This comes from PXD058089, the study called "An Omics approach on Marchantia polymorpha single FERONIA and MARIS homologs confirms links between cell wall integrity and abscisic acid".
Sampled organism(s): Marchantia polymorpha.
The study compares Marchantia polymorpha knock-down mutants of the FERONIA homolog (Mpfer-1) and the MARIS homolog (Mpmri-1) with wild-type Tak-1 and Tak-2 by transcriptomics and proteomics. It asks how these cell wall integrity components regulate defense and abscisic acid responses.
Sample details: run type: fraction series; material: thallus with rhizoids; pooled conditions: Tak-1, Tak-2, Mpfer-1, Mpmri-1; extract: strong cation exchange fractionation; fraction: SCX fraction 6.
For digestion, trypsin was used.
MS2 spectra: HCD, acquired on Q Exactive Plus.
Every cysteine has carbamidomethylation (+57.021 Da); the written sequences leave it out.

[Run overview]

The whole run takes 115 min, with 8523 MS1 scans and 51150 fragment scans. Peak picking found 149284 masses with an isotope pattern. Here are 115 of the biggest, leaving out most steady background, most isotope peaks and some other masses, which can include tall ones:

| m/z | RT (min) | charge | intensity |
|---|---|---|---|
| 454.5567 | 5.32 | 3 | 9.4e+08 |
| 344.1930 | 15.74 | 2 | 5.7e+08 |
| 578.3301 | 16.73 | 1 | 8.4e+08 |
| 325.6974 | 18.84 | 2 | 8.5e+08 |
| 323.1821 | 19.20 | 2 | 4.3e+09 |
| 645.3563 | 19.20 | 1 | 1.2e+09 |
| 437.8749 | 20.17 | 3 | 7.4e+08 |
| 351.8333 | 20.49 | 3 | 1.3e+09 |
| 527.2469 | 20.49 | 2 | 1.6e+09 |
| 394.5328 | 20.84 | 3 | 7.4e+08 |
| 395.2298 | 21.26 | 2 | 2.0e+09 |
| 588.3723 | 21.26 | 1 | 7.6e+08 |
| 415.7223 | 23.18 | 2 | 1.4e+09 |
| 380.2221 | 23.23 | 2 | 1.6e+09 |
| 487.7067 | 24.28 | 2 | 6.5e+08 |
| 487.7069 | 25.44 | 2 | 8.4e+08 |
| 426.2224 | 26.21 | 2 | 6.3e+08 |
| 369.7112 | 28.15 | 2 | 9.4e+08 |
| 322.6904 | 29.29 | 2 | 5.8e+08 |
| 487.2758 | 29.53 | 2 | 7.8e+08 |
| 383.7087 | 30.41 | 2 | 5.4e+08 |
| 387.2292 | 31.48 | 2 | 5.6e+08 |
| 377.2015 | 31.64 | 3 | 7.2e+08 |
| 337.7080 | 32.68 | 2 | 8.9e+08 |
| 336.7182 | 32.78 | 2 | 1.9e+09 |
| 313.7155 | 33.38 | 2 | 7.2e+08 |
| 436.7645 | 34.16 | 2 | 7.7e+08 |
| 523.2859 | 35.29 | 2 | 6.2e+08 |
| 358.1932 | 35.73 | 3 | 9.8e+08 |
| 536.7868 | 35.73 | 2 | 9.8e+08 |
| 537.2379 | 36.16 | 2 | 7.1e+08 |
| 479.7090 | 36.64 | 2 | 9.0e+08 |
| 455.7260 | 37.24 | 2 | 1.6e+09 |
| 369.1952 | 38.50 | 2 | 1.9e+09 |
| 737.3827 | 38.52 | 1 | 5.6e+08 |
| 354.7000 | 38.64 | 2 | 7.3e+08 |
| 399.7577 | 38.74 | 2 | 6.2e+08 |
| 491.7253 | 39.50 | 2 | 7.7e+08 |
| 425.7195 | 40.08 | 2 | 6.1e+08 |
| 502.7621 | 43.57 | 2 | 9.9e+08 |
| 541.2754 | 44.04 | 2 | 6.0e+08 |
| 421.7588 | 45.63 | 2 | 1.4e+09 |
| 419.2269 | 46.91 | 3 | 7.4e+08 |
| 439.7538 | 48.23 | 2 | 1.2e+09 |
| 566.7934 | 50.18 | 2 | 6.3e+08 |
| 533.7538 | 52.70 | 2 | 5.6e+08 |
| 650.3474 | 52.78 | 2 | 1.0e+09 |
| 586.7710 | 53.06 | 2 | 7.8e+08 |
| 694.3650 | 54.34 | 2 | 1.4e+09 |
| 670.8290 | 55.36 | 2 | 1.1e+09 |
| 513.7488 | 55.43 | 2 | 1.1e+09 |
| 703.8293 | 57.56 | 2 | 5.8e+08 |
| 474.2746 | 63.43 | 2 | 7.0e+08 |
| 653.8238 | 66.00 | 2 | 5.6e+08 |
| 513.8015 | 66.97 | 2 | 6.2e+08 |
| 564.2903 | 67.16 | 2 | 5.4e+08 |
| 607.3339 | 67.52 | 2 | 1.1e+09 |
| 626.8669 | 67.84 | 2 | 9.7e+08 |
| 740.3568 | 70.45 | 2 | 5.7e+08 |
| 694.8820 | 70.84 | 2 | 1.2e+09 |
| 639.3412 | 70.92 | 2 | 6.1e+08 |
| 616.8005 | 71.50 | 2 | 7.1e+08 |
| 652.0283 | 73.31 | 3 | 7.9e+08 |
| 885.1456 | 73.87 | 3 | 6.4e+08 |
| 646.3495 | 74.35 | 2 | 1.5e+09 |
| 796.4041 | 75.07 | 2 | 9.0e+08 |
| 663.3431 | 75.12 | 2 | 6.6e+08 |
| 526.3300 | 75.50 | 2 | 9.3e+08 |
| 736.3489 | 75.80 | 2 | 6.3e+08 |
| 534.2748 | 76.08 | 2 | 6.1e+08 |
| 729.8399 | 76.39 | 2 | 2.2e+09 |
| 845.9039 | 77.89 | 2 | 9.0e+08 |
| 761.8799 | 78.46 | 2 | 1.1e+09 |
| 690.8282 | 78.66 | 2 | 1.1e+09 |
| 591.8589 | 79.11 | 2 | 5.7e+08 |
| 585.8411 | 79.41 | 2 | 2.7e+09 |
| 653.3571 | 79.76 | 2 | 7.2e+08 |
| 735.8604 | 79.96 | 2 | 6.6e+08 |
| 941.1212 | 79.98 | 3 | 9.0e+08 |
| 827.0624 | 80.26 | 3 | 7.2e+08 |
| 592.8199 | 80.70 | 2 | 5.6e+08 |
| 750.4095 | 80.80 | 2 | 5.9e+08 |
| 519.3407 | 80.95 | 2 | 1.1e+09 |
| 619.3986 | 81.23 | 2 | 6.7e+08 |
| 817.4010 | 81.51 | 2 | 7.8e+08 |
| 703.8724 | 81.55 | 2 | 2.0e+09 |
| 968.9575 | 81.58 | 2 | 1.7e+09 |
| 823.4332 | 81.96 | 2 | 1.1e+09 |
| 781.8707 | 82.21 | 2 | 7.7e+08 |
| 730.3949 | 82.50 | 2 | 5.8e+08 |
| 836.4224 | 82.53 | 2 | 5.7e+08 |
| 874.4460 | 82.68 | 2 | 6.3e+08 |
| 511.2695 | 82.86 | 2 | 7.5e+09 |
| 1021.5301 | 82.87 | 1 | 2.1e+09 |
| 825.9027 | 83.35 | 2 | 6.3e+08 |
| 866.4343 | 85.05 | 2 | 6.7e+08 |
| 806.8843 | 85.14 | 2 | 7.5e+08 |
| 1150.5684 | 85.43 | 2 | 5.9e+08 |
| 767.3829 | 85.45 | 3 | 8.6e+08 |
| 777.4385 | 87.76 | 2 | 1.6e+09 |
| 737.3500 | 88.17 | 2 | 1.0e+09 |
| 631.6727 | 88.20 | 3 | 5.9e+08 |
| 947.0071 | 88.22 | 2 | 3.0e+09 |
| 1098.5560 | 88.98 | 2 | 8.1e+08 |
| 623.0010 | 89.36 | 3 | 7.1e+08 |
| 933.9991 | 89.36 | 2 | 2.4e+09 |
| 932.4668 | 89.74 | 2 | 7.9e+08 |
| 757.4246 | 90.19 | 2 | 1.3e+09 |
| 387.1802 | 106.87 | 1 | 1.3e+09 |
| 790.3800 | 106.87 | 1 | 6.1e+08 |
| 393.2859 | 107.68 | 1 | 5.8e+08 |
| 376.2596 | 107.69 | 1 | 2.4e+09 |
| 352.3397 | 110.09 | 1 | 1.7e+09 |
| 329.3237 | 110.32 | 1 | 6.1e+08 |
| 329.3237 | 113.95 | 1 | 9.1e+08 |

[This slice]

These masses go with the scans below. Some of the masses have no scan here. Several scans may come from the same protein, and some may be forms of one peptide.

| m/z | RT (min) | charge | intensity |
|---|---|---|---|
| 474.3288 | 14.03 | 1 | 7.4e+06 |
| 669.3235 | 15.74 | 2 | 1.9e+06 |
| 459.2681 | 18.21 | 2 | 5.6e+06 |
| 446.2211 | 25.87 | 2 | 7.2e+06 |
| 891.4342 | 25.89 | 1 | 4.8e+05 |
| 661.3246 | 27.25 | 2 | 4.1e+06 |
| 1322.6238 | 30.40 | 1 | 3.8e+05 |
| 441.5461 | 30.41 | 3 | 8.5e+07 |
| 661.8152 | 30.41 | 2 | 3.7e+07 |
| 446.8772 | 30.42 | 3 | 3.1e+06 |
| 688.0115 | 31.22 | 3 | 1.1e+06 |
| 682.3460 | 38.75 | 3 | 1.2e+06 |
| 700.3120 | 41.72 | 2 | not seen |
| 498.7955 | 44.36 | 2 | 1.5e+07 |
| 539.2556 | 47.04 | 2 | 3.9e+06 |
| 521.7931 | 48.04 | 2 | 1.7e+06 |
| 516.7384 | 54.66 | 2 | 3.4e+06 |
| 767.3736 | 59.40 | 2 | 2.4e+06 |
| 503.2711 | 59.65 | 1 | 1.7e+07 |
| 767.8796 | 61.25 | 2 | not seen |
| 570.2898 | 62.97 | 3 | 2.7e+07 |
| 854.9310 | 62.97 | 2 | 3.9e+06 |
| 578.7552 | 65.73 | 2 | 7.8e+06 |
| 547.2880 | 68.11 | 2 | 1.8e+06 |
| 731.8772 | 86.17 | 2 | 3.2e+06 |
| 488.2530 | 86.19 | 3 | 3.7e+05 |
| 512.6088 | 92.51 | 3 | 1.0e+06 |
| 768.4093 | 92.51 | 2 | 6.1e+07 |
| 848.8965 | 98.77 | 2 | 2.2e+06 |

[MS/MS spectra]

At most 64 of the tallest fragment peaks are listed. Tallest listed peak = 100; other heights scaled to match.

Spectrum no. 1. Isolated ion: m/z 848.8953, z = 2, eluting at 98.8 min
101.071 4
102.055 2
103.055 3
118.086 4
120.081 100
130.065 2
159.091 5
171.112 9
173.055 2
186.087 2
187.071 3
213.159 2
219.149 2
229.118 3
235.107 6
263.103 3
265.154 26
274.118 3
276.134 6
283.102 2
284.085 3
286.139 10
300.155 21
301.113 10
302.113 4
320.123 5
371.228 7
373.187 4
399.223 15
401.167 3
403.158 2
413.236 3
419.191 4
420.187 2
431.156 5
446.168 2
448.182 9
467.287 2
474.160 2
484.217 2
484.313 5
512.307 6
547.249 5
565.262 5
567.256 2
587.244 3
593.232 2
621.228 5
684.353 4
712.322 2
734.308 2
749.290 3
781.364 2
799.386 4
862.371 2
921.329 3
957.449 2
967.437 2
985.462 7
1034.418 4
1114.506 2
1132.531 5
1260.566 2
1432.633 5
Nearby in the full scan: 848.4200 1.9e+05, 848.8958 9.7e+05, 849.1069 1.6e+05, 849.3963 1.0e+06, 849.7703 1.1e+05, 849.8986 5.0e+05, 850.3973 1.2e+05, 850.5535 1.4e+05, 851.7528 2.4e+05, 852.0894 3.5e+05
Ion assignments:
- 118.086: y1 +V
- 265.154: y2 +F
- 565.262: y5 +QGD
- 712.322: y6 +F
- 171.112: b2 +LG
- 300.155: b3 +E
- 399.223: b4 +V
- 512.307: b5 +L
- 684.353: b7 +GD
- 799.386: b8 +D
- 985.462: b9 +W
- 1132.531: b10 +F
- 1432.633: b13 +QGD
- 419.191: y4-18
- 547.249: y5-18
- 781.364: b8-18
- 371.228: a4
- 484.313: a5
- 173.055: int(GD)
- 186.087: int(QG)
- 187.071: int(GE)
- 213.159: int(VL)
- 229.118: int(EV)
- 235.107: int(DF-28)
- 263.103: int(DF)
- 274.118: int(DW-28)
- 276.134: int(FQ)
- 286.139: int(GEV)
- 301.113: int(QGD)
- 302.113: int(DW)
- 320.123: int(GDF)
- 401.167: int(LGDD)
- 448.182: int(FQGD)
- 474.160: int(GDDW)
- 101.071: immonium Q
- 102.055: immonium E
- 120.081: immonium F
- 159.091: immonium W
Leading candidate: LGEVLGDDWFQGDFV
Probability correct: 0.99
Protein: Terpene synthase (Mp_3g19720, A0AAF6B2N7)

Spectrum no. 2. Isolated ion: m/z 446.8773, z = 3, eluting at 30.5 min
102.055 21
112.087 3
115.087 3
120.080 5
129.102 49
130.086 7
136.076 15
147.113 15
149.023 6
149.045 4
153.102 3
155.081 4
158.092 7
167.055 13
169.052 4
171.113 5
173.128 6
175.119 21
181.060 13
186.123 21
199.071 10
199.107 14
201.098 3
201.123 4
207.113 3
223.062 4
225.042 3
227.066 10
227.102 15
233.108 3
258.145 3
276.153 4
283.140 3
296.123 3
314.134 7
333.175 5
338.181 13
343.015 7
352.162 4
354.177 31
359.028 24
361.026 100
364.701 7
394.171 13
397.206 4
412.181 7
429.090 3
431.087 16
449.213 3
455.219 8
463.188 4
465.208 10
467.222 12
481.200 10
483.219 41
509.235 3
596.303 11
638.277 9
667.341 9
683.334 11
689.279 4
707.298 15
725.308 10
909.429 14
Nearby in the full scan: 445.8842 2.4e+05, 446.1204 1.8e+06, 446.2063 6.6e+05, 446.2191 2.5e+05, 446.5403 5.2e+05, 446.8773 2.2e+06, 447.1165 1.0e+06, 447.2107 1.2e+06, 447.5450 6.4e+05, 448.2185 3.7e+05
Ion assignments: -
Leading candidate: unknown

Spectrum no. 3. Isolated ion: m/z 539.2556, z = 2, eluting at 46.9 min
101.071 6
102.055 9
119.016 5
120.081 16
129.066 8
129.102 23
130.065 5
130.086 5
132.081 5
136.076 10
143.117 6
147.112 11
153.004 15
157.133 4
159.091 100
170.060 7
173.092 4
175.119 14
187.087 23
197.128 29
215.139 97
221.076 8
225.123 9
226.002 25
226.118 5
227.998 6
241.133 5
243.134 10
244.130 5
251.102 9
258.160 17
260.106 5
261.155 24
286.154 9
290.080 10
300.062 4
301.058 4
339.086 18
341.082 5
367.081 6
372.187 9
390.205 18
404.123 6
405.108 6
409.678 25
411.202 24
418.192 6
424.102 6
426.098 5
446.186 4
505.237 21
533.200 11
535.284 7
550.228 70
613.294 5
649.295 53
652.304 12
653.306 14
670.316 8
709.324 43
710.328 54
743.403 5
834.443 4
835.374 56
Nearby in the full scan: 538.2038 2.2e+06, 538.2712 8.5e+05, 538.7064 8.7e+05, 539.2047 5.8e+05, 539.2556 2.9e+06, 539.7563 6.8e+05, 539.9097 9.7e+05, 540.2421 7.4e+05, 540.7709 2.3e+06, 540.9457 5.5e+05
Ion assignments:
- 147.112: y1 +K
- 261.155: y2 +N
- 550.228: y4 +CE
- 649.295: y5 +V
- 835.374: y6 +W
- 418.192: y6^2+
- 243.134: b2 +EI
- 129.102: y1-18
- 130.086: y1-17
- 244.130: y2-17
- 372.187: y3-18
- 533.200: y4-17
- 409.678: y6-17^2+
- 225.123: b2-18
- 411.202: b3-18
- 102.055: a1
- 215.139: a2
- 258.160: int(WV-28)
- 260.106: int(VC)
- 286.154: int(WV)
- 290.080: int(CE)
- 404.123: int(CEN)
- 446.186: int(WVC)
- 159.091: immonium W
Leading candidate: EIWVCENK
Probability correct: 0.99
Protein: ABC transporter domain-containing protein (AXG93_698s1310, A0A176VG92)

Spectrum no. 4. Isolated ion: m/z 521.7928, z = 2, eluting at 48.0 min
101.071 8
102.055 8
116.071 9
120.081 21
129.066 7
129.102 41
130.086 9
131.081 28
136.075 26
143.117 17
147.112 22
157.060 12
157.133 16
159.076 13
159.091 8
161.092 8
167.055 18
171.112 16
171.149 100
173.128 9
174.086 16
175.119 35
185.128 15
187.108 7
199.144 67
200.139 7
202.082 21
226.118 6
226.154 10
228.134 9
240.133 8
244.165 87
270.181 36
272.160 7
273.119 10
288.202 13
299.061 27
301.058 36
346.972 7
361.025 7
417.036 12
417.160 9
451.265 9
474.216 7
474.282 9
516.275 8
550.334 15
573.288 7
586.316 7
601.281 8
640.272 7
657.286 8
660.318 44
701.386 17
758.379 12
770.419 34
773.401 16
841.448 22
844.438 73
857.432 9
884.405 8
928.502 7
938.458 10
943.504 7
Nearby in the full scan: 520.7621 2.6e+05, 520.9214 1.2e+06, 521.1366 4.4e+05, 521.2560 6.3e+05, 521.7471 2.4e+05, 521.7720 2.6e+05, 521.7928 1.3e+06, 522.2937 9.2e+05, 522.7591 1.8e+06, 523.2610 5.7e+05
Ion assignments:
- 147.112: y1 +K
- 244.165: y2 +P
- 474.216: y4 +DD
- 573.288: y5 +V
- 660.318: y6 +S
- 773.401: y7 +I
- 844.438: y8 +A
- 943.504: y9 +V
- 199.144: b2 +VV
- 270.181: b3 +A
- 129.102: y1-18
- 130.086: y1-17
- 226.154: y2-18
- 171.149: a2
- 272.160: int(AIS)
- 417.160: int(SVDD)
Leading candidate: VVAISVDDPK
Probability correct: 0.99
Protein: inorganic diphosphatase (AXG93_2210s1200, A0A176VZA4)

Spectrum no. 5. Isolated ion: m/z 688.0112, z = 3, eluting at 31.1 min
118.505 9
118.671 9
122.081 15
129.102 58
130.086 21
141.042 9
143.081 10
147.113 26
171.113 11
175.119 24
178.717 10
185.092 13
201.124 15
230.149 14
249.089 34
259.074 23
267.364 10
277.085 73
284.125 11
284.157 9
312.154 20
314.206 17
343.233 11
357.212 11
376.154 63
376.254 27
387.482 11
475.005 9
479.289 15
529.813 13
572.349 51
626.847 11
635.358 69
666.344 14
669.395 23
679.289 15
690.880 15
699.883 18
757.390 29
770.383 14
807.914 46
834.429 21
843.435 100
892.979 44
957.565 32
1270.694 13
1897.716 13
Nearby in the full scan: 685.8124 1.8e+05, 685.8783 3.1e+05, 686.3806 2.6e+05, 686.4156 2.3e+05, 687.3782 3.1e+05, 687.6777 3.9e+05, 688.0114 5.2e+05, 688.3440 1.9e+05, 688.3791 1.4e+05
Ion assignments:
- 147.113: y1 +K
- 376.254: y3 +TK
- 957.565: y8
- 479.289: y8^2+
- 529.813: y9^2+ +T
- 635.358: y11^2+ +PN
- 699.883: y12^2+ +E
- 757.390: y13^2+ +D
- 807.914: y14^2+ +T
- 843.435: y15^2+ +A
- 892.979: y16^2+ +V
- 277.085: b2 +M[Oxidation]E
- 376.154: b3 +V
- 129.102: y1-18
- 130.086: y1-17
- 626.847: y11-17^2+
- 690.880: y12-18^2+
- 834.429: y15-18^2+
- 259.074: b2-18
- 312.154: b3-64
- 249.089: a2
- 666.344: precursor-64^3+
- 171.113: int(VA)
- 230.149: int(TK)
Leading candidate: M[Oxidation]EVATDEPNTPIKQDTKK with an M+1 precursor
Probability correct: 0.99
Protein: inorganic diphosphatase (AXG93_2210s1200, A0A176VZA4)

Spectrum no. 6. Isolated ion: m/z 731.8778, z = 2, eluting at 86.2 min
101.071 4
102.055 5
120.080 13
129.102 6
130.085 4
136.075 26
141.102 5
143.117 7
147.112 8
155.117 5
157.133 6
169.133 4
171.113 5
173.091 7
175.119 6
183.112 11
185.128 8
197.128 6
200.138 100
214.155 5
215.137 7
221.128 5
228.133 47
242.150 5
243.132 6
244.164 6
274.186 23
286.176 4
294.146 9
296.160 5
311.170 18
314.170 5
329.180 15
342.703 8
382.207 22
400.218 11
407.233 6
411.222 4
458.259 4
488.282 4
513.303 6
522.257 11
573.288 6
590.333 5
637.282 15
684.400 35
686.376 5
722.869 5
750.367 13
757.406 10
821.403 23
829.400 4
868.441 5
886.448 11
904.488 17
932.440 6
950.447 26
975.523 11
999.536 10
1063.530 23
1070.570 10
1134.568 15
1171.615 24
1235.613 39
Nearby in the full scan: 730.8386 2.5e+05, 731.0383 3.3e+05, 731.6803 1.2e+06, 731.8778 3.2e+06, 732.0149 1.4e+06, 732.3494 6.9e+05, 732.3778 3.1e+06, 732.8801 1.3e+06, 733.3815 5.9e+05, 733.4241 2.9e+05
Ion assignments:
- 147.112: y1 +K
- 294.146: y2 +M[Oxidation]
- 407.233: y3 +L
- 522.257: y4 +D
- 637.282: y5 +D
- 750.367: y6 +L
- 821.403: y7 +A
- 950.447: y8 +E
- 1063.530: y9 +L
- 1134.568: y10 +A
- 1235.613: y11 +T
- 228.133: b2 +NI
- 329.180: b3 +T
- 400.218: b4 +A
- 513.303: b5 +L
- 129.102: y1-18
- 130.085: y1-17
- 458.259: y4-64
- 573.288: y5-64
- 757.406: y7-64
- 886.448: y8-64
- 932.440: y8-18
- 999.536: y9-64
- 1070.570: y10-64
- 1171.615: y11-64
- 311.170: b3-18
- 382.207: b4-18
- 200.138: a2
- 722.869: precursor-18^2+
- 157.133: int(AL-28)
- 173.091: int(TA)
- 185.128: int(AL)
- 197.128: int(IT-18)
- 215.137: int(IT)
- 243.132: int(LE)
- 286.176: int(ITA)
- 296.160: int(ALE-18)
- 314.170: int(ALE)
- 102.055: immonium E
Leading candidate: NITALEALDDLM[Oxidation]K
Probability correct: 0.99
Protein: Terpene synthase (Mp_3g19720, A0AAF6B2N7)

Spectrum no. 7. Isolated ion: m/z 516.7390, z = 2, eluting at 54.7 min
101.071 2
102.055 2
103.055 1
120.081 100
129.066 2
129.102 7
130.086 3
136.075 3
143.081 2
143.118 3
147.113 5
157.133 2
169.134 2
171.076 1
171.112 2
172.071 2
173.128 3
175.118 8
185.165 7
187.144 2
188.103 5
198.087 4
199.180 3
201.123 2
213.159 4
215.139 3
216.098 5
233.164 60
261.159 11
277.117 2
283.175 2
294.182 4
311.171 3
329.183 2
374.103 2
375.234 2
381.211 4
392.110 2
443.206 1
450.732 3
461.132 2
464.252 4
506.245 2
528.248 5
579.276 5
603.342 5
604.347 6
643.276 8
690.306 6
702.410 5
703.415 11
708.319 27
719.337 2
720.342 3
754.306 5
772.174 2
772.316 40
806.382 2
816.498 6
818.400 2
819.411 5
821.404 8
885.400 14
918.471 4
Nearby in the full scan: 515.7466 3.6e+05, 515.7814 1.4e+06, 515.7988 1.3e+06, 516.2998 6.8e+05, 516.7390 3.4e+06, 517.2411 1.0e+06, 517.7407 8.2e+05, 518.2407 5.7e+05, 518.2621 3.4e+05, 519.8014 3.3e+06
Ion assignments:
- 147.113: y1 +K
- 294.182: y2 +F
- 381.211: y3 +S
- 528.248: y4 +M[Oxidation]
- 643.276: y5 +D
- 772.316: y6 +E
- 885.400: y7 +L
- 443.206: y7^2+
- 261.159: b2 +FL
- 129.102: y1-18
- 130.086: y1-17
- 464.252: y4-64
- 579.276: y5-64
- 708.319: y6-64
- 754.306: y6-18
- 821.404: y7-64
- 233.164: a2
- 374.103: int(EDM[Oxidation]-18)
- 392.110: int(EDM[Oxidation])
- 102.055: immonium E
- 120.081: immonium F
Leading candidate: FLEDM[Oxidation]SFK
Probability correct: 0.99
Protein: Terpene synthase (Mp_3g19720, A0AAF6B2N7)

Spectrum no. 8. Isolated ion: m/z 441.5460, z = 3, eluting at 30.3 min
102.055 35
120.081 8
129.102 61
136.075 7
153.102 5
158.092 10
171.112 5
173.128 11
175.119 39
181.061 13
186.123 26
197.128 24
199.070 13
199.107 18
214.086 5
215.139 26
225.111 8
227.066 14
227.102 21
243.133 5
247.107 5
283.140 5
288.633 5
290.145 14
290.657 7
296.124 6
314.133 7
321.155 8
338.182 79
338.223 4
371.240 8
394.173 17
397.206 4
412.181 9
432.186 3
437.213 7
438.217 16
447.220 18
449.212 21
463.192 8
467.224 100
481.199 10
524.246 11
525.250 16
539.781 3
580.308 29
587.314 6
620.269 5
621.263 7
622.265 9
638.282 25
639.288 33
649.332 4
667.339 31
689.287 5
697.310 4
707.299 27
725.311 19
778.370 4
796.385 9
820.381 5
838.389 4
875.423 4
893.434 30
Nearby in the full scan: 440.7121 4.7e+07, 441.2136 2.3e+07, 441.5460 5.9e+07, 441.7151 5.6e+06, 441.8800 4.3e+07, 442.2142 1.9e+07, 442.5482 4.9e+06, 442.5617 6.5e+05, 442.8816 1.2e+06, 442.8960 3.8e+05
Ion assignments:
- 175.119: y1 +R
- 338.182: y2 +Y
- 467.224: y3 +E
- 580.308: y4 +L
- 290.657: y4^2+
- 667.339: y5 +S
- 796.385: y6 +E
- 893.434: y7 +P
- 447.220: y7^2+
- 539.781: y9^2+ +GK
- 158.092: y1-17
- 321.155: y2-17
- 449.212: y3-18
- 225.111: y3-18^2+
- 649.332: y5-18
- 778.370: y6-18
- 875.423: y7-18
- 438.217: y7-18^2+
- 227.066: b2-18
- 412.181: b4-18
- 638.282: b6-18
- 725.311: b7-18
- 838.389: b8-18
- 102.055: a1
- 186.123: int(GK)
- 199.107: int(PE-28)
- 215.139: int(LE-28)
- 227.102: int(PE)
- 243.133: int(LE)
- 296.124: int(PES-18)
- 314.133: int(PES)
- 136.075: immonium Y
Leading candidate: EDGKPESLEYR
Probability correct: 0.99
Protein: inorganic diphosphatase (AXG93_2210s1200, A0A176VZA4)

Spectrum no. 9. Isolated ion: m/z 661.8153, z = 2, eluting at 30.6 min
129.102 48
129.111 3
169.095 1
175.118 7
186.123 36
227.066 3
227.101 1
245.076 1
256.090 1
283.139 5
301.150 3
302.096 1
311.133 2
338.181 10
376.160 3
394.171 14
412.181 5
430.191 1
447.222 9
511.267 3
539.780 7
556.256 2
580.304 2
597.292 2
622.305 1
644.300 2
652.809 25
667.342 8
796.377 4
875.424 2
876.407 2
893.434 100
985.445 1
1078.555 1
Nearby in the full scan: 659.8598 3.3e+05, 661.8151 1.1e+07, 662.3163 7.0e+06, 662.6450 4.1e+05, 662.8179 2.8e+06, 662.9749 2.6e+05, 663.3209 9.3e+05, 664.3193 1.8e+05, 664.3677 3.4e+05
Same neutral mass as scan 8, at another charge and at about the same time. Recurring here: that scan's y1, y2, y4, y5, y6, y7, y7^2+ and y9^2+.
Ion assignments:
- 175.118: y1 +R
- 338.181: y2 +Y
- 580.304: y4 +LE
- 667.342: y5 +S
- 796.377: y6 +E
- 893.434: y7 +P
- 447.222: y7^2+
- 511.267: y8^2+ +K
- 1078.555: y9 +G
- 539.780: y9^2+
- 597.292: y10^2+ +D
- 245.076: b2 +ED
- 302.096: b3 +G
- 430.191: b4 +K
- 985.445: b9
- 875.424: y7-18
- 876.407: y7-17
- 227.066: b2-18
- 412.181: b4-18
- 652.809: precursor-18^2+
- 186.123: int(GK)
- 227.101: int(PE)
- 301.150: int(DGK)
- 556.256: int(PESLE)
Leading candidate: EDGKPESLEYR
Probability correct: 0.99
Protein: inorganic diphosphatase (AXG93_2210s1200, A0A176VZA4)

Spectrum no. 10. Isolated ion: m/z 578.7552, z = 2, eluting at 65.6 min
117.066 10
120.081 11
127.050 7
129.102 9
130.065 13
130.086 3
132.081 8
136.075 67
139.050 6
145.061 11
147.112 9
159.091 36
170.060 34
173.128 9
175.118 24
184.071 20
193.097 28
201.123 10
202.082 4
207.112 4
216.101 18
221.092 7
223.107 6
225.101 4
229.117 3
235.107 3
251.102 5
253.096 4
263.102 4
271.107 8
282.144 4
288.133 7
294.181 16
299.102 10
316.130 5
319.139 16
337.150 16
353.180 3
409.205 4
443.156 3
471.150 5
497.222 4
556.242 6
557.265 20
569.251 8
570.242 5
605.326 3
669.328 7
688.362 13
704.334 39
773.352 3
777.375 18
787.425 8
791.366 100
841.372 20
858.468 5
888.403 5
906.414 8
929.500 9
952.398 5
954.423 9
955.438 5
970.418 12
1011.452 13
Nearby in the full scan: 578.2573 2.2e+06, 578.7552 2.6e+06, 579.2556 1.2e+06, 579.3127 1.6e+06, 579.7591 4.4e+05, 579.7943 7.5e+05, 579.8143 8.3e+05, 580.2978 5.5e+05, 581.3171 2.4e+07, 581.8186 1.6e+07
Ion assignments:
- 147.112: y1 +K
- 294.181: y2 +F
- 409.205: y3 +D
- 556.242: y4 +M[Oxidation]
- 669.328: y5 +I
- 841.372: y7 +GD
- 970.418: y8 +E
- 316.130: b2 +WE
- 129.102: y1-18
- 130.086: y1-17
- 605.326: y5-64
- 777.375: y7-64
- 906.414: y8-64
- 952.398: y8-18
- 288.133: a2
- 570.242: precursor-17^2+
- 120.081: immonium F
- 159.091: immonium W
Leading candidate: WEGDIM[Oxidation]DFK
Probability correct: 0.99
Protein: ABC transporter domain-containing protein (AXG93_698s1310, A0A176VG92)
Further peaks fit a co-eluting peptide: EVAAVAEALER, charge 2, m/z 579.31; its peaks: y1 175.118, b2 229.117, y6 688.362, y7 787.425, y8 858.468, y9 929.500

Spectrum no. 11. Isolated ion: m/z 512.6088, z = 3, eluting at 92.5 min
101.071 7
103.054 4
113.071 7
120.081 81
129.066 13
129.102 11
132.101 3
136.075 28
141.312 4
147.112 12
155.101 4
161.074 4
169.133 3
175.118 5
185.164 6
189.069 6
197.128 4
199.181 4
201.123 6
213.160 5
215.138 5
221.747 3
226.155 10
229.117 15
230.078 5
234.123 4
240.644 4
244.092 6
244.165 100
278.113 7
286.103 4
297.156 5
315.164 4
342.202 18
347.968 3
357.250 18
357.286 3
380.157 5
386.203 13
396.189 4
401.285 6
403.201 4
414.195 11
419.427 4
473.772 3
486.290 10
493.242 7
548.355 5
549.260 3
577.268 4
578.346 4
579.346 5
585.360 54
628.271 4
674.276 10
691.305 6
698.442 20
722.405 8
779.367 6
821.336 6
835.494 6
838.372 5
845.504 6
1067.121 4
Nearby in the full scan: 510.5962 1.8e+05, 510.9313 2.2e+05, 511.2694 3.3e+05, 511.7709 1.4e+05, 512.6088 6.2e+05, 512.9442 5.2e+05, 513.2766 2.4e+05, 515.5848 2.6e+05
Ion assignments:
- 147.112: y1 +K
- 244.165: y2 +P
- 357.250: y3 +I
- 486.290: y4 +E
- 585.360: y5 +V
- 698.442: y6 +I
- 845.504: y7 +F
- 129.066: b2 +AG
- 244.092: b3 +D
- 414.195: b5 +GL
- 577.268: b6 +Y
- 691.305: b7 +N
- 838.372: b8 +F
- 129.102: y1-18
- 226.155: y2-18
- 396.189: b5-18
- 674.276: b7-17
- 821.336: b8-17
- 101.071: a2
- 386.203: a5
- 185.164: int(IV-28)
- 201.123: int(VE-28)
- 213.160: int(IV)
- 229.117: int(VE)
- 230.078: int(GDG)
- 278.113: int(YN)
- 342.202: int(IVE)
- 120.081: immonium F
- 136.075: immonium Y
Leading candidate: AGDGLYNFIVEIPK
Probability correct: 0.99
Protein: inorganic diphosphatase (AXG93_2210s1200, A0A176VZA4)

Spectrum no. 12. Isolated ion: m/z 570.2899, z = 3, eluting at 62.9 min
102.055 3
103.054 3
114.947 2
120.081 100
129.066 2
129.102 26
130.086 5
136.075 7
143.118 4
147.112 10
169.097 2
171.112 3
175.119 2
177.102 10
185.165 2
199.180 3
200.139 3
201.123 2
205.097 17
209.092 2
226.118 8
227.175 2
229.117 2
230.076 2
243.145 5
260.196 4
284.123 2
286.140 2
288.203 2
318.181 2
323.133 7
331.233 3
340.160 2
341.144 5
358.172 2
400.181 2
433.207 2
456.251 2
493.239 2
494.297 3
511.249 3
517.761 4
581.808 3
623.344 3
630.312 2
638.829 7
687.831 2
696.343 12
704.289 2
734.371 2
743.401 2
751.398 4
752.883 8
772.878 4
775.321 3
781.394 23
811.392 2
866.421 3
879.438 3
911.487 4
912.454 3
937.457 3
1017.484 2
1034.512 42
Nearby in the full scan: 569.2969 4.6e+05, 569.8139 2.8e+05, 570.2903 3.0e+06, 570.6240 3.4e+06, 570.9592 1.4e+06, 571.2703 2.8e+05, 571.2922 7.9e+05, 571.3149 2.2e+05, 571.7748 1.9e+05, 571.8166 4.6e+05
Ion assignments:
- 147.112: y1 +K
- 260.196: y2 +L
- 331.233: y3 +A
- 494.297: y4 +Y
- 623.344: y5 +E
- 751.398: y6 +Q
- 866.421: y7 +D
- 937.457: y8 +A
- 1034.512: y9 +P
- 517.761: y9^2+
- 581.808: y10^2+ +K
- 638.829: y11^2+ +N
- 696.343: y12^2+ +D
- 752.883: y13^2+ +L
- 781.394: y14^2+ +G
- 205.097: b2 +FG
- 318.181: b3 +L
- 433.207: b4 +D
- 129.102: y1-18
- 130.086: y1-17
- 734.371: y6-17
- 1017.484: y9-17
- 630.312: y11-17^2+
- 687.831: y12-17^2+
- 177.102: a2
- 143.118: int(GL-28)
- 169.097: int(PA)
- 171.112: int(GL)
- 201.123: int(LD-28)
- 229.117: int(LD)
- 230.076: int(DN)
- 243.145: int(NK)
- 284.123: int(PAD)
- 286.140: int(GLD)
- 358.172: int(DNK)
- 400.181: int(GLDN)
- 704.289: int(PADQEY)
- 102.055: immonium E
- 120.081: immonium F
- 136.075: immonium Y
Leading candidate: FGLDNKPADQEYALK
Probability correct: 0.99
Protein: inorganic diphosphatase (AXG93_2210s1200, A0A176VZA4)

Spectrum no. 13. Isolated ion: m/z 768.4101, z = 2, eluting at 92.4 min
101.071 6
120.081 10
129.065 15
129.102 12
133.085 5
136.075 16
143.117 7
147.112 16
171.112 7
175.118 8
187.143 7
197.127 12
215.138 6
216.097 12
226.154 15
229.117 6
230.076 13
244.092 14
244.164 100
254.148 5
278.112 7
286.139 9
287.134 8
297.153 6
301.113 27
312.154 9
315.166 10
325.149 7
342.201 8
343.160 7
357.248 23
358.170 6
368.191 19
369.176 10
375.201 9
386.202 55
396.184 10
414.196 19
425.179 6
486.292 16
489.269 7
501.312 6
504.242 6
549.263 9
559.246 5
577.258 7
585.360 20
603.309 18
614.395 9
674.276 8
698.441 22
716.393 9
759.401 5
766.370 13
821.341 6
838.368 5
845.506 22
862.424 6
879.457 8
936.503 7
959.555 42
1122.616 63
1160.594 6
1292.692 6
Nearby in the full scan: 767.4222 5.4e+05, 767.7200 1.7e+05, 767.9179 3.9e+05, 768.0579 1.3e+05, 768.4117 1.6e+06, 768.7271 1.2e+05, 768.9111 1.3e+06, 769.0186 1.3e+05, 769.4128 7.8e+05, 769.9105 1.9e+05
Same neutral mass as scan 11, in a different charge state and at about the same time. Recurring here: that scan's b8, y1, y2, y3, y4, y5, y6 and y7.
Ion assignments:
- 147.112: y1 +K
- 244.164: y2 +P
- 357.248: y3 +I
- 486.292: y4 +E
- 585.360: y5 +V
- 698.441: y6 +I
- 845.506: y7 +F
- 959.555: y8 +N
- 1122.616: y9 +Y
- 129.065: b2 +AG
- 244.092: b3 +D
- 301.113: b4 +G
- 414.196: b5 +L
- 577.258: b6 +Y
- 838.368: b8 +NF
- 129.102: y1-18
- 226.154: y2-18
- 396.184: b5-18
- 559.246: b6-18
- 674.276: b7-17
- 821.341: b8-17
- 101.071: a2
- 216.097: a3
- 386.202: a5
- 549.263: a6
- 759.401: precursor-18^2+
- 143.117: int(GL-28)
- 171.112: int(GL)
- 229.117: int(VE)
- 230.076: int(GDG)
- 278.112: int(YN)
- 286.139: int(DGL)
- 342.201: int(IVE)
- 343.160: int(GDGL)
- 375.201: int(NFI)
- 425.179: int(YNF)
- 489.269: int(FIVE)
- 120.081: immonium F
- 136.075: immonium Y
Leading candidate: AGDGLYNFIVEIPK
Probability correct: 0.99
Protein: inorganic diphosphatase (AXG93_2210s1200, A0A176VZA4)

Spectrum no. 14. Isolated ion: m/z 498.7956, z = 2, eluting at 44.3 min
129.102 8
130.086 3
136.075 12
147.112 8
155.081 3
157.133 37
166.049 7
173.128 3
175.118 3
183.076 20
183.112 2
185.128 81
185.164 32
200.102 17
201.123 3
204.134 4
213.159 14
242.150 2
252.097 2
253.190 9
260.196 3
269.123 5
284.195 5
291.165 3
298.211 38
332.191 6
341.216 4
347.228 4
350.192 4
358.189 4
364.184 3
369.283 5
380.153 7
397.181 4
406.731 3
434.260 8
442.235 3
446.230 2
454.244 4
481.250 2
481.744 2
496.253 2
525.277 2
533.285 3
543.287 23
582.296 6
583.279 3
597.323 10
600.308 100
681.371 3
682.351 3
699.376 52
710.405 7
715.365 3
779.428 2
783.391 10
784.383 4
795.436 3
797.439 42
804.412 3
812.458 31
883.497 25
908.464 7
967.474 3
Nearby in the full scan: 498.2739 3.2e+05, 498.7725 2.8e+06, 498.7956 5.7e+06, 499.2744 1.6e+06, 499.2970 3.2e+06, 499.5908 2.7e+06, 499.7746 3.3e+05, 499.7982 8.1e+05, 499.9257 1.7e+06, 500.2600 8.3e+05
Ion assignments:
- 147.112: y1 +K
- 204.134: y2 +G
- 332.191: y4 +GA
- 446.230: y5 +N
- 543.287: y6 +P
- 600.308: y7 +G
- 699.376: y8 +V
- 350.192: y8^2+
- 812.458: y9 +L
- 406.731: y9^2+
- 883.497: y10 +A
- 185.128: b2 +IA
- 298.211: b3 +L
- 129.102: y1-18
- 130.086: y1-17
- 583.279: y7-17
- 682.351: y8-17
- 795.436: y9-17
- 157.133: a2
- 155.081: int(GP)
- 185.164: int(LV-28)
- 213.159: int(LV)
- 269.123: int(GPN)
- 284.195: int(ALV)
- 341.216: int(ALVG)
- 397.181: int(PNGAG)
Leading candidate: IALVGPNGAGK
Probability correct: 0.99
Protein: ABC transporter domain-containing protein (AXG93_698s1310, A0A176VG92)

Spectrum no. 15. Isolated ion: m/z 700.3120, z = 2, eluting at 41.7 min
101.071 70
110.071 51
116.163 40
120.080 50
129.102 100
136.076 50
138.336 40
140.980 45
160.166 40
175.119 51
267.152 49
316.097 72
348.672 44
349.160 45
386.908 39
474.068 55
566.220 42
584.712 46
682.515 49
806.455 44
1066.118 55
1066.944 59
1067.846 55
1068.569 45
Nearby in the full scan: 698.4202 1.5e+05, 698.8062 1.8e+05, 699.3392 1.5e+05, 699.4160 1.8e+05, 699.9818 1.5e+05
Ion assignments: -
Leading candidate: no confident match

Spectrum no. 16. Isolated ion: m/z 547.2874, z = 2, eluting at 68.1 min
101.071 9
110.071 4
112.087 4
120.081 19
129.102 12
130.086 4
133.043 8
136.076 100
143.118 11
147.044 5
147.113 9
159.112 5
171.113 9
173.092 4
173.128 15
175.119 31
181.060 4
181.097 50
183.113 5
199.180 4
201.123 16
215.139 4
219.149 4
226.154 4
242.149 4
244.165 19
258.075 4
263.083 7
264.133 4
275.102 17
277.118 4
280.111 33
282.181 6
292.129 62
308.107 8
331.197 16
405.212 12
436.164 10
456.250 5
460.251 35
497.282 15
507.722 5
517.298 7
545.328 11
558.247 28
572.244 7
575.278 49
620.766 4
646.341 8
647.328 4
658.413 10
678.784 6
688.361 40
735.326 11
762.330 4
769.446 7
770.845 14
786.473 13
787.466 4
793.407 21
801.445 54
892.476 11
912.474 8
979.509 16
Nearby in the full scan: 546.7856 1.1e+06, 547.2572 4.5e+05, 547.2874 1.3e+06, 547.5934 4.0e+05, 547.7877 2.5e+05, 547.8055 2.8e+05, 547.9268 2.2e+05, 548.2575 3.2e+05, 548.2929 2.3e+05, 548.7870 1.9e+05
Ion assignments:
- 147.113: y1 +K
- 244.165: y2 +P
- 331.197: y3 +S
- 545.328: y5 +TI
- 658.413: y6 +I
- 786.473: y7 +Q
- 308.107: b2 +CF
- 436.164: b3 +Q
- 129.102: y1-18
- 130.086: y1-17
- 226.154: y2-18
- 769.446: y7-17
- 133.043: a1
- 280.111: a2
- 101.071: immonium Q
- 120.081: immonium F
Leading candidate: CFQITISPK
Probability correct: 0.99
Protein: RWD domain-containing protein (AXG93_1504s1000, A0A176VN29)

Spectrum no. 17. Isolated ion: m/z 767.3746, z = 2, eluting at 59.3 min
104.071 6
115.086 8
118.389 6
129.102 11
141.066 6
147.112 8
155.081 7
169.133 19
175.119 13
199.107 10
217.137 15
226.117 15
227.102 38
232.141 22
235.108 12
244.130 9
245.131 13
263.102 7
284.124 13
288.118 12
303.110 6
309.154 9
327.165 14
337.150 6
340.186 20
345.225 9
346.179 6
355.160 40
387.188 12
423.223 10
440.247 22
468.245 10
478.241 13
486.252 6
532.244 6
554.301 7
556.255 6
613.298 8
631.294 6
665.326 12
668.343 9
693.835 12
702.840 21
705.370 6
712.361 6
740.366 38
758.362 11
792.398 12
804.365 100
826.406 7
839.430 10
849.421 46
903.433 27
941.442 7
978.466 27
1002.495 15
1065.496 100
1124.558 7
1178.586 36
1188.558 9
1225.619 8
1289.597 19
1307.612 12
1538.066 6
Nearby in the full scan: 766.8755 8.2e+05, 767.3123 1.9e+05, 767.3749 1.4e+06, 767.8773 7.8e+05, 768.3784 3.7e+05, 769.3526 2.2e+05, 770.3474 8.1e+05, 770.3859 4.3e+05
Ion assignments:
- 175.119: y1 +R
- 478.241: y4 +GM[Oxidation]V
- 804.365: y7 +PND
- 903.433: y8 +V
- 1002.495: y9 +V
- 1188.558: y11 +GE
- 1289.597: y12 +T
- 245.131: b2 +LM
- 346.179: b3 +T
- 532.244: b5 +GE
- 740.366: y7-64
- 839.430: y8-64
- 1225.619: y12-64
- 613.298: b6-18
- 712.361: b7-18
- 217.137: a2
- 758.362: precursor-18^2+
- 288.118: int(TGE)
- 387.188: int(TGEV)
Leading candidate: LMTGEVVPNDGM[Oxidation]VR
Probability correct: 0.95
Protein: ABC transporter domain-containing protein (AXG93_698s1310, A0A176VG92)
Further peaks fit a co-eluting peptide: AGPEISEGSCTVLGR, charge 2, m/z 766.87; its peaks: b3 226.117, y2 232.141, y3 345.225, b4 355.160, b5 468.245, y6 705.370, y7 792.398, y8 849.421, y9 978.466, y10 1065.496, y11 1178.586

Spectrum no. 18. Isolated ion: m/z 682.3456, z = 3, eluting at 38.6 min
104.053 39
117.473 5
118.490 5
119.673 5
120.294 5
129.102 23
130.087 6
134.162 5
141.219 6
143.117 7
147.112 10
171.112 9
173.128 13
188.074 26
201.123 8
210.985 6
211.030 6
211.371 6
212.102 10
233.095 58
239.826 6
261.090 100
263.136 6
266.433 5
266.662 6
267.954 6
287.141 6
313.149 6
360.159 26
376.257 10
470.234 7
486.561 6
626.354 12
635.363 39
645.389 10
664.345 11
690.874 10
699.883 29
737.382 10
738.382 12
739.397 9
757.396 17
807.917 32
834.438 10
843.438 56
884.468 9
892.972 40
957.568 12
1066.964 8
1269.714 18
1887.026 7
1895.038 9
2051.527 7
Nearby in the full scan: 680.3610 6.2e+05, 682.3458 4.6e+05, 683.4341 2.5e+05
Ion assignments:
- 147.112: y1 +K
- 376.257: y3 +TK
- 957.568: y8
- 1269.714: y11 +PNT
- 635.363: y11^2+
- 699.883: y12^2+ +E
- 757.396: y13^2+ +D
- 807.917: y14^2+ +T
- 843.438: y15^2+ +A
- 892.972: y16^2+ +V
- 261.090: b2 +ME
- 360.159: b3 +V
- 129.102: y1-18
- 130.087: y1-17
- 626.354: y11-18^2+
- 690.874: y12-18^2+
- 834.438: y15-18^2+
- 884.468: y16-17^2+
- 233.095: a2
- 143.117: int(VA-28)
- 171.112: int(VA)
- 212.102: int(PN)
- 313.149: int(PNT)
- 104.053: immonium M
Leading candidate: MEVATDEPNTPIKQDTKK
Probability correct: 0.99
Protein: inorganic diphosphatase (AXG93_2210s1200, A0A176VZA4)

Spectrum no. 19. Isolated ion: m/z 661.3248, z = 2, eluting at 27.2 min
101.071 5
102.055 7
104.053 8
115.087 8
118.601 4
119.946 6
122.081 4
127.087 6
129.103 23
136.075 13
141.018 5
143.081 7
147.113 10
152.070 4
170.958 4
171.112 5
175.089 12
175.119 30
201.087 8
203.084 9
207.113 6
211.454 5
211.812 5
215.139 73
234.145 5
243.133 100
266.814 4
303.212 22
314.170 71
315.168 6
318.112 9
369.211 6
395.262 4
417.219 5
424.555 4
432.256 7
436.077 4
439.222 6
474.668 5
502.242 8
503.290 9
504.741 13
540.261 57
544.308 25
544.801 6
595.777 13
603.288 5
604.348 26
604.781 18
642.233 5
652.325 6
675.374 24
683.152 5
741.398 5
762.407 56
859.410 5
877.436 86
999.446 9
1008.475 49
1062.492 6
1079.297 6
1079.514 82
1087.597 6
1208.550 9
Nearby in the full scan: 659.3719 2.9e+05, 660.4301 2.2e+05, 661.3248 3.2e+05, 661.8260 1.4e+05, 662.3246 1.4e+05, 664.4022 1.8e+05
Ion assignments:
- 175.119: y1 +R
- 303.212: y2 +K
- 432.256: y3 +E
- 503.290: y4 +A
- 675.374: y6 +AT
- 762.407: y7 +S
- 877.436: y8 +D
- 439.222: y8^2+
- 1008.475: y9 +M
- 504.741: y9^2+
- 1079.514: y10 +A
- 540.261: y10^2+
- 1208.550: y11 +E
- 604.781: y11^2+
- 243.133: b2 +LE
- 314.170: b3 +A
- 1062.492: y10-17
- 595.777: y11-18^2+
- 215.139: a2
- 175.089: int(AM-28)
- 201.087: int(EA)
- 203.084: int(AM)
- 318.112: int(AMD)
- 102.055: immonium E
- 104.053: immonium M
Leading candidate: LEAMDSATAEKR
Probability correct: 0.99
Protein: ABC transporter domain-containing protein (AXG93_698s1310, A0A176VG92)

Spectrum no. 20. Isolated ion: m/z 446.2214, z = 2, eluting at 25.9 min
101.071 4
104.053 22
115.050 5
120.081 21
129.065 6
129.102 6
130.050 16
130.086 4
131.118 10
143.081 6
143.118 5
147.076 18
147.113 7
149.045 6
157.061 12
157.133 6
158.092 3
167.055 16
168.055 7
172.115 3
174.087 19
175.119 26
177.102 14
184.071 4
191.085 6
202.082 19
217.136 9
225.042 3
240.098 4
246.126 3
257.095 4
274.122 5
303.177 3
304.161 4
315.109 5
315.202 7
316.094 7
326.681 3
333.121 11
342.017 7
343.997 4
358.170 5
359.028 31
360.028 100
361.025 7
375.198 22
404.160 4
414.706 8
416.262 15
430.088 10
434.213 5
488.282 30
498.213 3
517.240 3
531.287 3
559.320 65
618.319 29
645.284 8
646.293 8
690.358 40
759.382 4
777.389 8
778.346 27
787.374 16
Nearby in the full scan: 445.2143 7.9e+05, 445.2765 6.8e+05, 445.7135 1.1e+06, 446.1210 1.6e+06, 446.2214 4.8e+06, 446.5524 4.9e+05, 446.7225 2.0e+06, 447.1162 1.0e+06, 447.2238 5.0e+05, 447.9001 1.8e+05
Ion assignments:
- 175.119: y1 +R
- 304.161: y2 +E
- 375.198: y3 +A
- 488.282: y4 +I
- 559.320: y5 +A
- 690.358: y6 +M
- 777.389: y7 +S
- 202.082: b2 +NS
- 333.121: b3 +M
- 404.160: b4 +A
- 517.240: b5 +I
- 158.092: y1-17
- 358.170: y3-17
- 759.382: y7-18
- 184.071: b2-18
- 315.109: b3-18
- 316.094: b3-17
- 174.087: a2
- 104.053: immonium M
Leading candidate: NSMAIAER
Probability correct: 0.99
Protein: Terpene synthase (Mp_3g19720, A0AAF6B2N7)

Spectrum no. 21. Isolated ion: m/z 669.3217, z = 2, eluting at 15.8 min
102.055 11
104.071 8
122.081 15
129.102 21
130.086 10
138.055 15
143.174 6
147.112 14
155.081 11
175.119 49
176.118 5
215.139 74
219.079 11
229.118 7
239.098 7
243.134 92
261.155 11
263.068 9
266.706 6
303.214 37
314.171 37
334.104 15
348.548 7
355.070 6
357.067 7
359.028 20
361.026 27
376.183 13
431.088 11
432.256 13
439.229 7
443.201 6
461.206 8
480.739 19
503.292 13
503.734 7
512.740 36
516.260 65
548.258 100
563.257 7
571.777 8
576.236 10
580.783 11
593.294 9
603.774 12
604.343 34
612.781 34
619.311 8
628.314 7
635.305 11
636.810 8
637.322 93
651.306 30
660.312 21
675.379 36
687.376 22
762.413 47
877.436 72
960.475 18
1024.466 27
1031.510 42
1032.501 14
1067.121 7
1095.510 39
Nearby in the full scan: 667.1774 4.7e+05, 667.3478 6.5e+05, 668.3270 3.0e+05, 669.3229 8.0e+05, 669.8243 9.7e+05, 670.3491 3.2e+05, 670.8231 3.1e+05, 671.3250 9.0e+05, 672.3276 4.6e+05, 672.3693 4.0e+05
Relative to scan 19, the neutral mass is about 15.99 Da heavier. The peaks in common include that scan's b3, y1, y2, y3, y4, y6, y7 and y8. Moved by the same mass, divided by the ion's charge: scan 19's y9 to 1024.466, y9^2+ to 512.740, y10 to 1095.510, y10^2+ to 548.258, y11^2+ to 612.781.
Ion assignments:
- 175.119: y1 +R
- 303.214: y2 +K
- 432.256: y3 +E
- 503.292: y4 +A
- 604.343: y5 +T
- 675.379: y6 +A
- 762.413: y7 +S
- 877.436: y8 +D
- 1024.466: y9 +M[Oxidation]
- 512.740: y9^2+
- 1095.510: y10 +A
- 548.258: y10^2+
- 612.781: y11^2+ +E
- 243.134: b2 +LE
- 314.171: b3 +A
- 461.206: b4 +M[Oxidation]
- 576.236: b5 +D
- 960.475: y9-64
- 480.739: y9-64^2+
- 503.734: y9-18^2+
- 1031.510: y10-64
- 516.260: y10-64^2+
- 580.783: y11-64^2+
- 603.774: y11-18^2+
- 443.201: b4-18
- 215.139: a2
- 637.322: precursor-64^2+
- 660.312: precursor-18^2+
- 219.079: int(AM[Oxidation])
- 263.068: int(M[Oxidation]D)
- 334.104: int(AM[Oxidation]D)
- 102.055: immonium E
Leading candidate: LEAM[Oxidation]DSATAEKR
Probability correct: 0.99
Protein: ABC transporter domain-containing protein (AXG93_698s1310, A0A176VG92)

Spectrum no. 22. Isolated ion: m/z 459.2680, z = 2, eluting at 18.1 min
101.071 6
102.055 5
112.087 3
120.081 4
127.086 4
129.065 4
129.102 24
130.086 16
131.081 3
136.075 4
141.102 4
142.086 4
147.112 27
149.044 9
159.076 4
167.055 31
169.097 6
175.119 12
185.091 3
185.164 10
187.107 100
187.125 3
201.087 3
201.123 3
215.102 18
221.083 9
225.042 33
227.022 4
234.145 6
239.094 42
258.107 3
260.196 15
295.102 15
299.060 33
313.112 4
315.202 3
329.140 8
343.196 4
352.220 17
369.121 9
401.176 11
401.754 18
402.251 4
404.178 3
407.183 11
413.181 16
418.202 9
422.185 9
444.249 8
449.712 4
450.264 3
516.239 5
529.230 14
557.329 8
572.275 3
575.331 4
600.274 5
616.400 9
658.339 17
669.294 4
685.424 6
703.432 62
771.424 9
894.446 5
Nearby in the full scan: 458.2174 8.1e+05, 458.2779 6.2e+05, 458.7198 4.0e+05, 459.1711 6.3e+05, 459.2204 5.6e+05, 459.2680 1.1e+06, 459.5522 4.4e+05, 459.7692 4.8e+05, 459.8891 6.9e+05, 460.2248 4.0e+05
Ion assignments:
- 147.112: y1 +K
- 260.196: y2 +L
- 616.400: y5 +VKE
- 187.107: b2 +VS
- 658.339: b6
- 771.424: b7 +L
- 129.102: y1-18
- 130.086: y1-17
- 169.097: b2-18
- 450.264: precursor-18^2+
- 343.196: int(DVK)
- 102.055: immonium E
Leading candidate: VSDVKELK
Probability correct: 0.40
Competing matches: VSEKDVLK (0.15)
Another sequence also explains some of the peaks.
Protein: RWD domain-containing protein (AXG93_1504s1000, A0A176VN29), if the peptide is right

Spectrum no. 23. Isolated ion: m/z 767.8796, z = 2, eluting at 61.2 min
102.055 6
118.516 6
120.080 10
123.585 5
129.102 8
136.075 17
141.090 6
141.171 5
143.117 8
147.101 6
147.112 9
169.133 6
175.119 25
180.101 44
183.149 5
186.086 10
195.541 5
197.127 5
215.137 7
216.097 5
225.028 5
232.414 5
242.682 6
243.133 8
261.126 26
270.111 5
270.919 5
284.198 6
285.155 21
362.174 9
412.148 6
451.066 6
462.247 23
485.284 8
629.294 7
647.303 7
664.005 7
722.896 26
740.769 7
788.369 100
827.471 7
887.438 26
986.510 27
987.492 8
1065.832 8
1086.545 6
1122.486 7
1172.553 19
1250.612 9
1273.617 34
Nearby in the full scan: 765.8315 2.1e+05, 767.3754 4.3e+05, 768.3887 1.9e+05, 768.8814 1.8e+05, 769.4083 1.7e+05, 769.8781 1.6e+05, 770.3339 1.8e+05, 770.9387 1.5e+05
Ion assignments:
- 175.119: y1 +R
- 462.247: y4 +GMV
- 788.369: y7 +PND
- 887.438: y8 +V
- 986.510: y9 +V
- 1273.617: y12 +TGE
- 261.126: b2 +LM[Oxidation]
- 362.174: b3 +T
- 647.303: b6 +GEV
- 197.127: b2-64
- 629.294: b6-18
- 102.055: immonium E
Leading candidate: LM[Oxidation]TGEVVPNDGMVR with an M+1 precursor
Probability correct: 0.90
Protein: ABC transporter domain-containing protein (AXG93_698s1310, A0A176VG92)

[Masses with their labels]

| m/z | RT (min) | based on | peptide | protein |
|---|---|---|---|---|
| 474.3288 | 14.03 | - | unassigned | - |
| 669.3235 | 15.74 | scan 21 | LEAM[Oxidation]DSATAEKR | ABC transporter domain-containing protein (A0A176VG92) |
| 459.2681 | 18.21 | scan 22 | VSDVKELK (only a guess) | RWD domain-containing protein (A0A176VN29), if the peptide is right |
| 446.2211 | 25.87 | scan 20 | NSMAIAER | Terpene synthase (A0AAF6B2N7) |
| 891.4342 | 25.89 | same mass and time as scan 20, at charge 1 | NSMAIAER | Terpene synthase (A0AAF6B2N7) |
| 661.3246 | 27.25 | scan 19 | LEAMDSATAEKR | ABC transporter domain-containing protein (A0A176VG92) |
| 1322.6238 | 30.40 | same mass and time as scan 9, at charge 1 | EDGKPESLEYR | inorganic diphosphatase (A0A176VZA4) |
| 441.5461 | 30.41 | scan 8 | EDGKPESLEYR | inorganic diphosphatase (A0A176VZA4) |
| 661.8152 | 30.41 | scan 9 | EDGKPESLEYR | inorganic diphosphatase (A0A176VZA4) |
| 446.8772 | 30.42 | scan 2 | unassigned | - |
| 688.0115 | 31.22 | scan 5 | M[Oxidation]EVATDEPNTPIKQDTKK with an M+1 precursor | inorganic diphosphatase (A0A176VZA4) |
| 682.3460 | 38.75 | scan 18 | MEVATDEPNTPIKQDTKK | inorganic diphosphatase (A0A176VZA4) |
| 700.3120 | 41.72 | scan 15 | unassigned | - |
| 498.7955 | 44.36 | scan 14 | IALVGPNGAGK | ABC transporter domain-containing protein (A0A176VG92) |
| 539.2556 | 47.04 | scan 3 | EIWVCENK | ABC transporter domain-containing protein (A0A176VG92) |
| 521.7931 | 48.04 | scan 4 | VVAISVDDPK | inorganic diphosphatase (A0A176VZA4) |
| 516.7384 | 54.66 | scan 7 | FLEDM[Oxidation]SFK | Terpene synthase (A0AAF6B2N7) |
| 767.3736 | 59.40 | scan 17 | LMTGEVVPNDGM[Oxidation]VR | ABC transporter domain-containing protein (A0A176VG92) |
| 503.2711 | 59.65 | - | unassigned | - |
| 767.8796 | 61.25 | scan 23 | LM[Oxidation]TGEVVPNDGMVR with an M+1 precursor | ABC transporter domain-containing protein (A0A176VG92) |
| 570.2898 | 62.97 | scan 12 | FGLDNKPADQEYALK | inorganic diphosphatase (A0A176VZA4) |
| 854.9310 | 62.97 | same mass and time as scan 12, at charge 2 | FGLDNKPADQEYALK | inorganic diphosphatase (A0A176VZA4) |
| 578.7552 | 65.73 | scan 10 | WEGDIM[Oxidation]DFK | ABC transporter domain-containing protein (A0A176VG92) |
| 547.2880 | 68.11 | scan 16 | CFQITISPK | RWD domain-containing protein (A0A176VN29) |
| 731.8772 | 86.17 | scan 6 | NITALEALDDLM[Oxidation]K | Terpene synthase (A0AAF6B2N7) |
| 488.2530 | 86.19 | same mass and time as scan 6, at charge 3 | NITALEALDDLM[Oxidation]K | Terpene synthase (A0AAF6B2N7) |
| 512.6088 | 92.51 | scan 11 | AGDGLYNFIVEIPK | inorganic diphosphatase (A0A176VZA4) |
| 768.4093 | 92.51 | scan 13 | AGDGLYNFIVEIPK | inorganic diphosphatase (A0A176VZA4) |
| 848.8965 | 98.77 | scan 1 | LGEVLGDDWFQGDFV | Terpene synthase (A0AAF6B2N7) |

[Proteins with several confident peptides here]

- Scans 1, 6, 7 and 20: 4 peptides of Terpene synthase (Mp_3g19720, A0AAF6B2N7). These scans cover residues 33-40, 299-311, 319-326 and 356-370 of its 370 residues.
- Scans 3, 10, 14, 17, 19, 21 and 23: 5 peptides of ABC transporter domain-containing protein (AXG93_698s1310, A0A176VG92). These scans cover residues 289-300, 518-528, 534-547, 673-680 and 685-693 of its 702 residues.
- Scans 4, 5, 8, 9, 11, 12, 13 and 18: 5 peptides of inorganic diphosphatase (AXG93_2210s1200, A0A176VZA4). These scans cover residues 518-528, 549-562, 568-585, 662-671 and 710-724 of its 749 residues.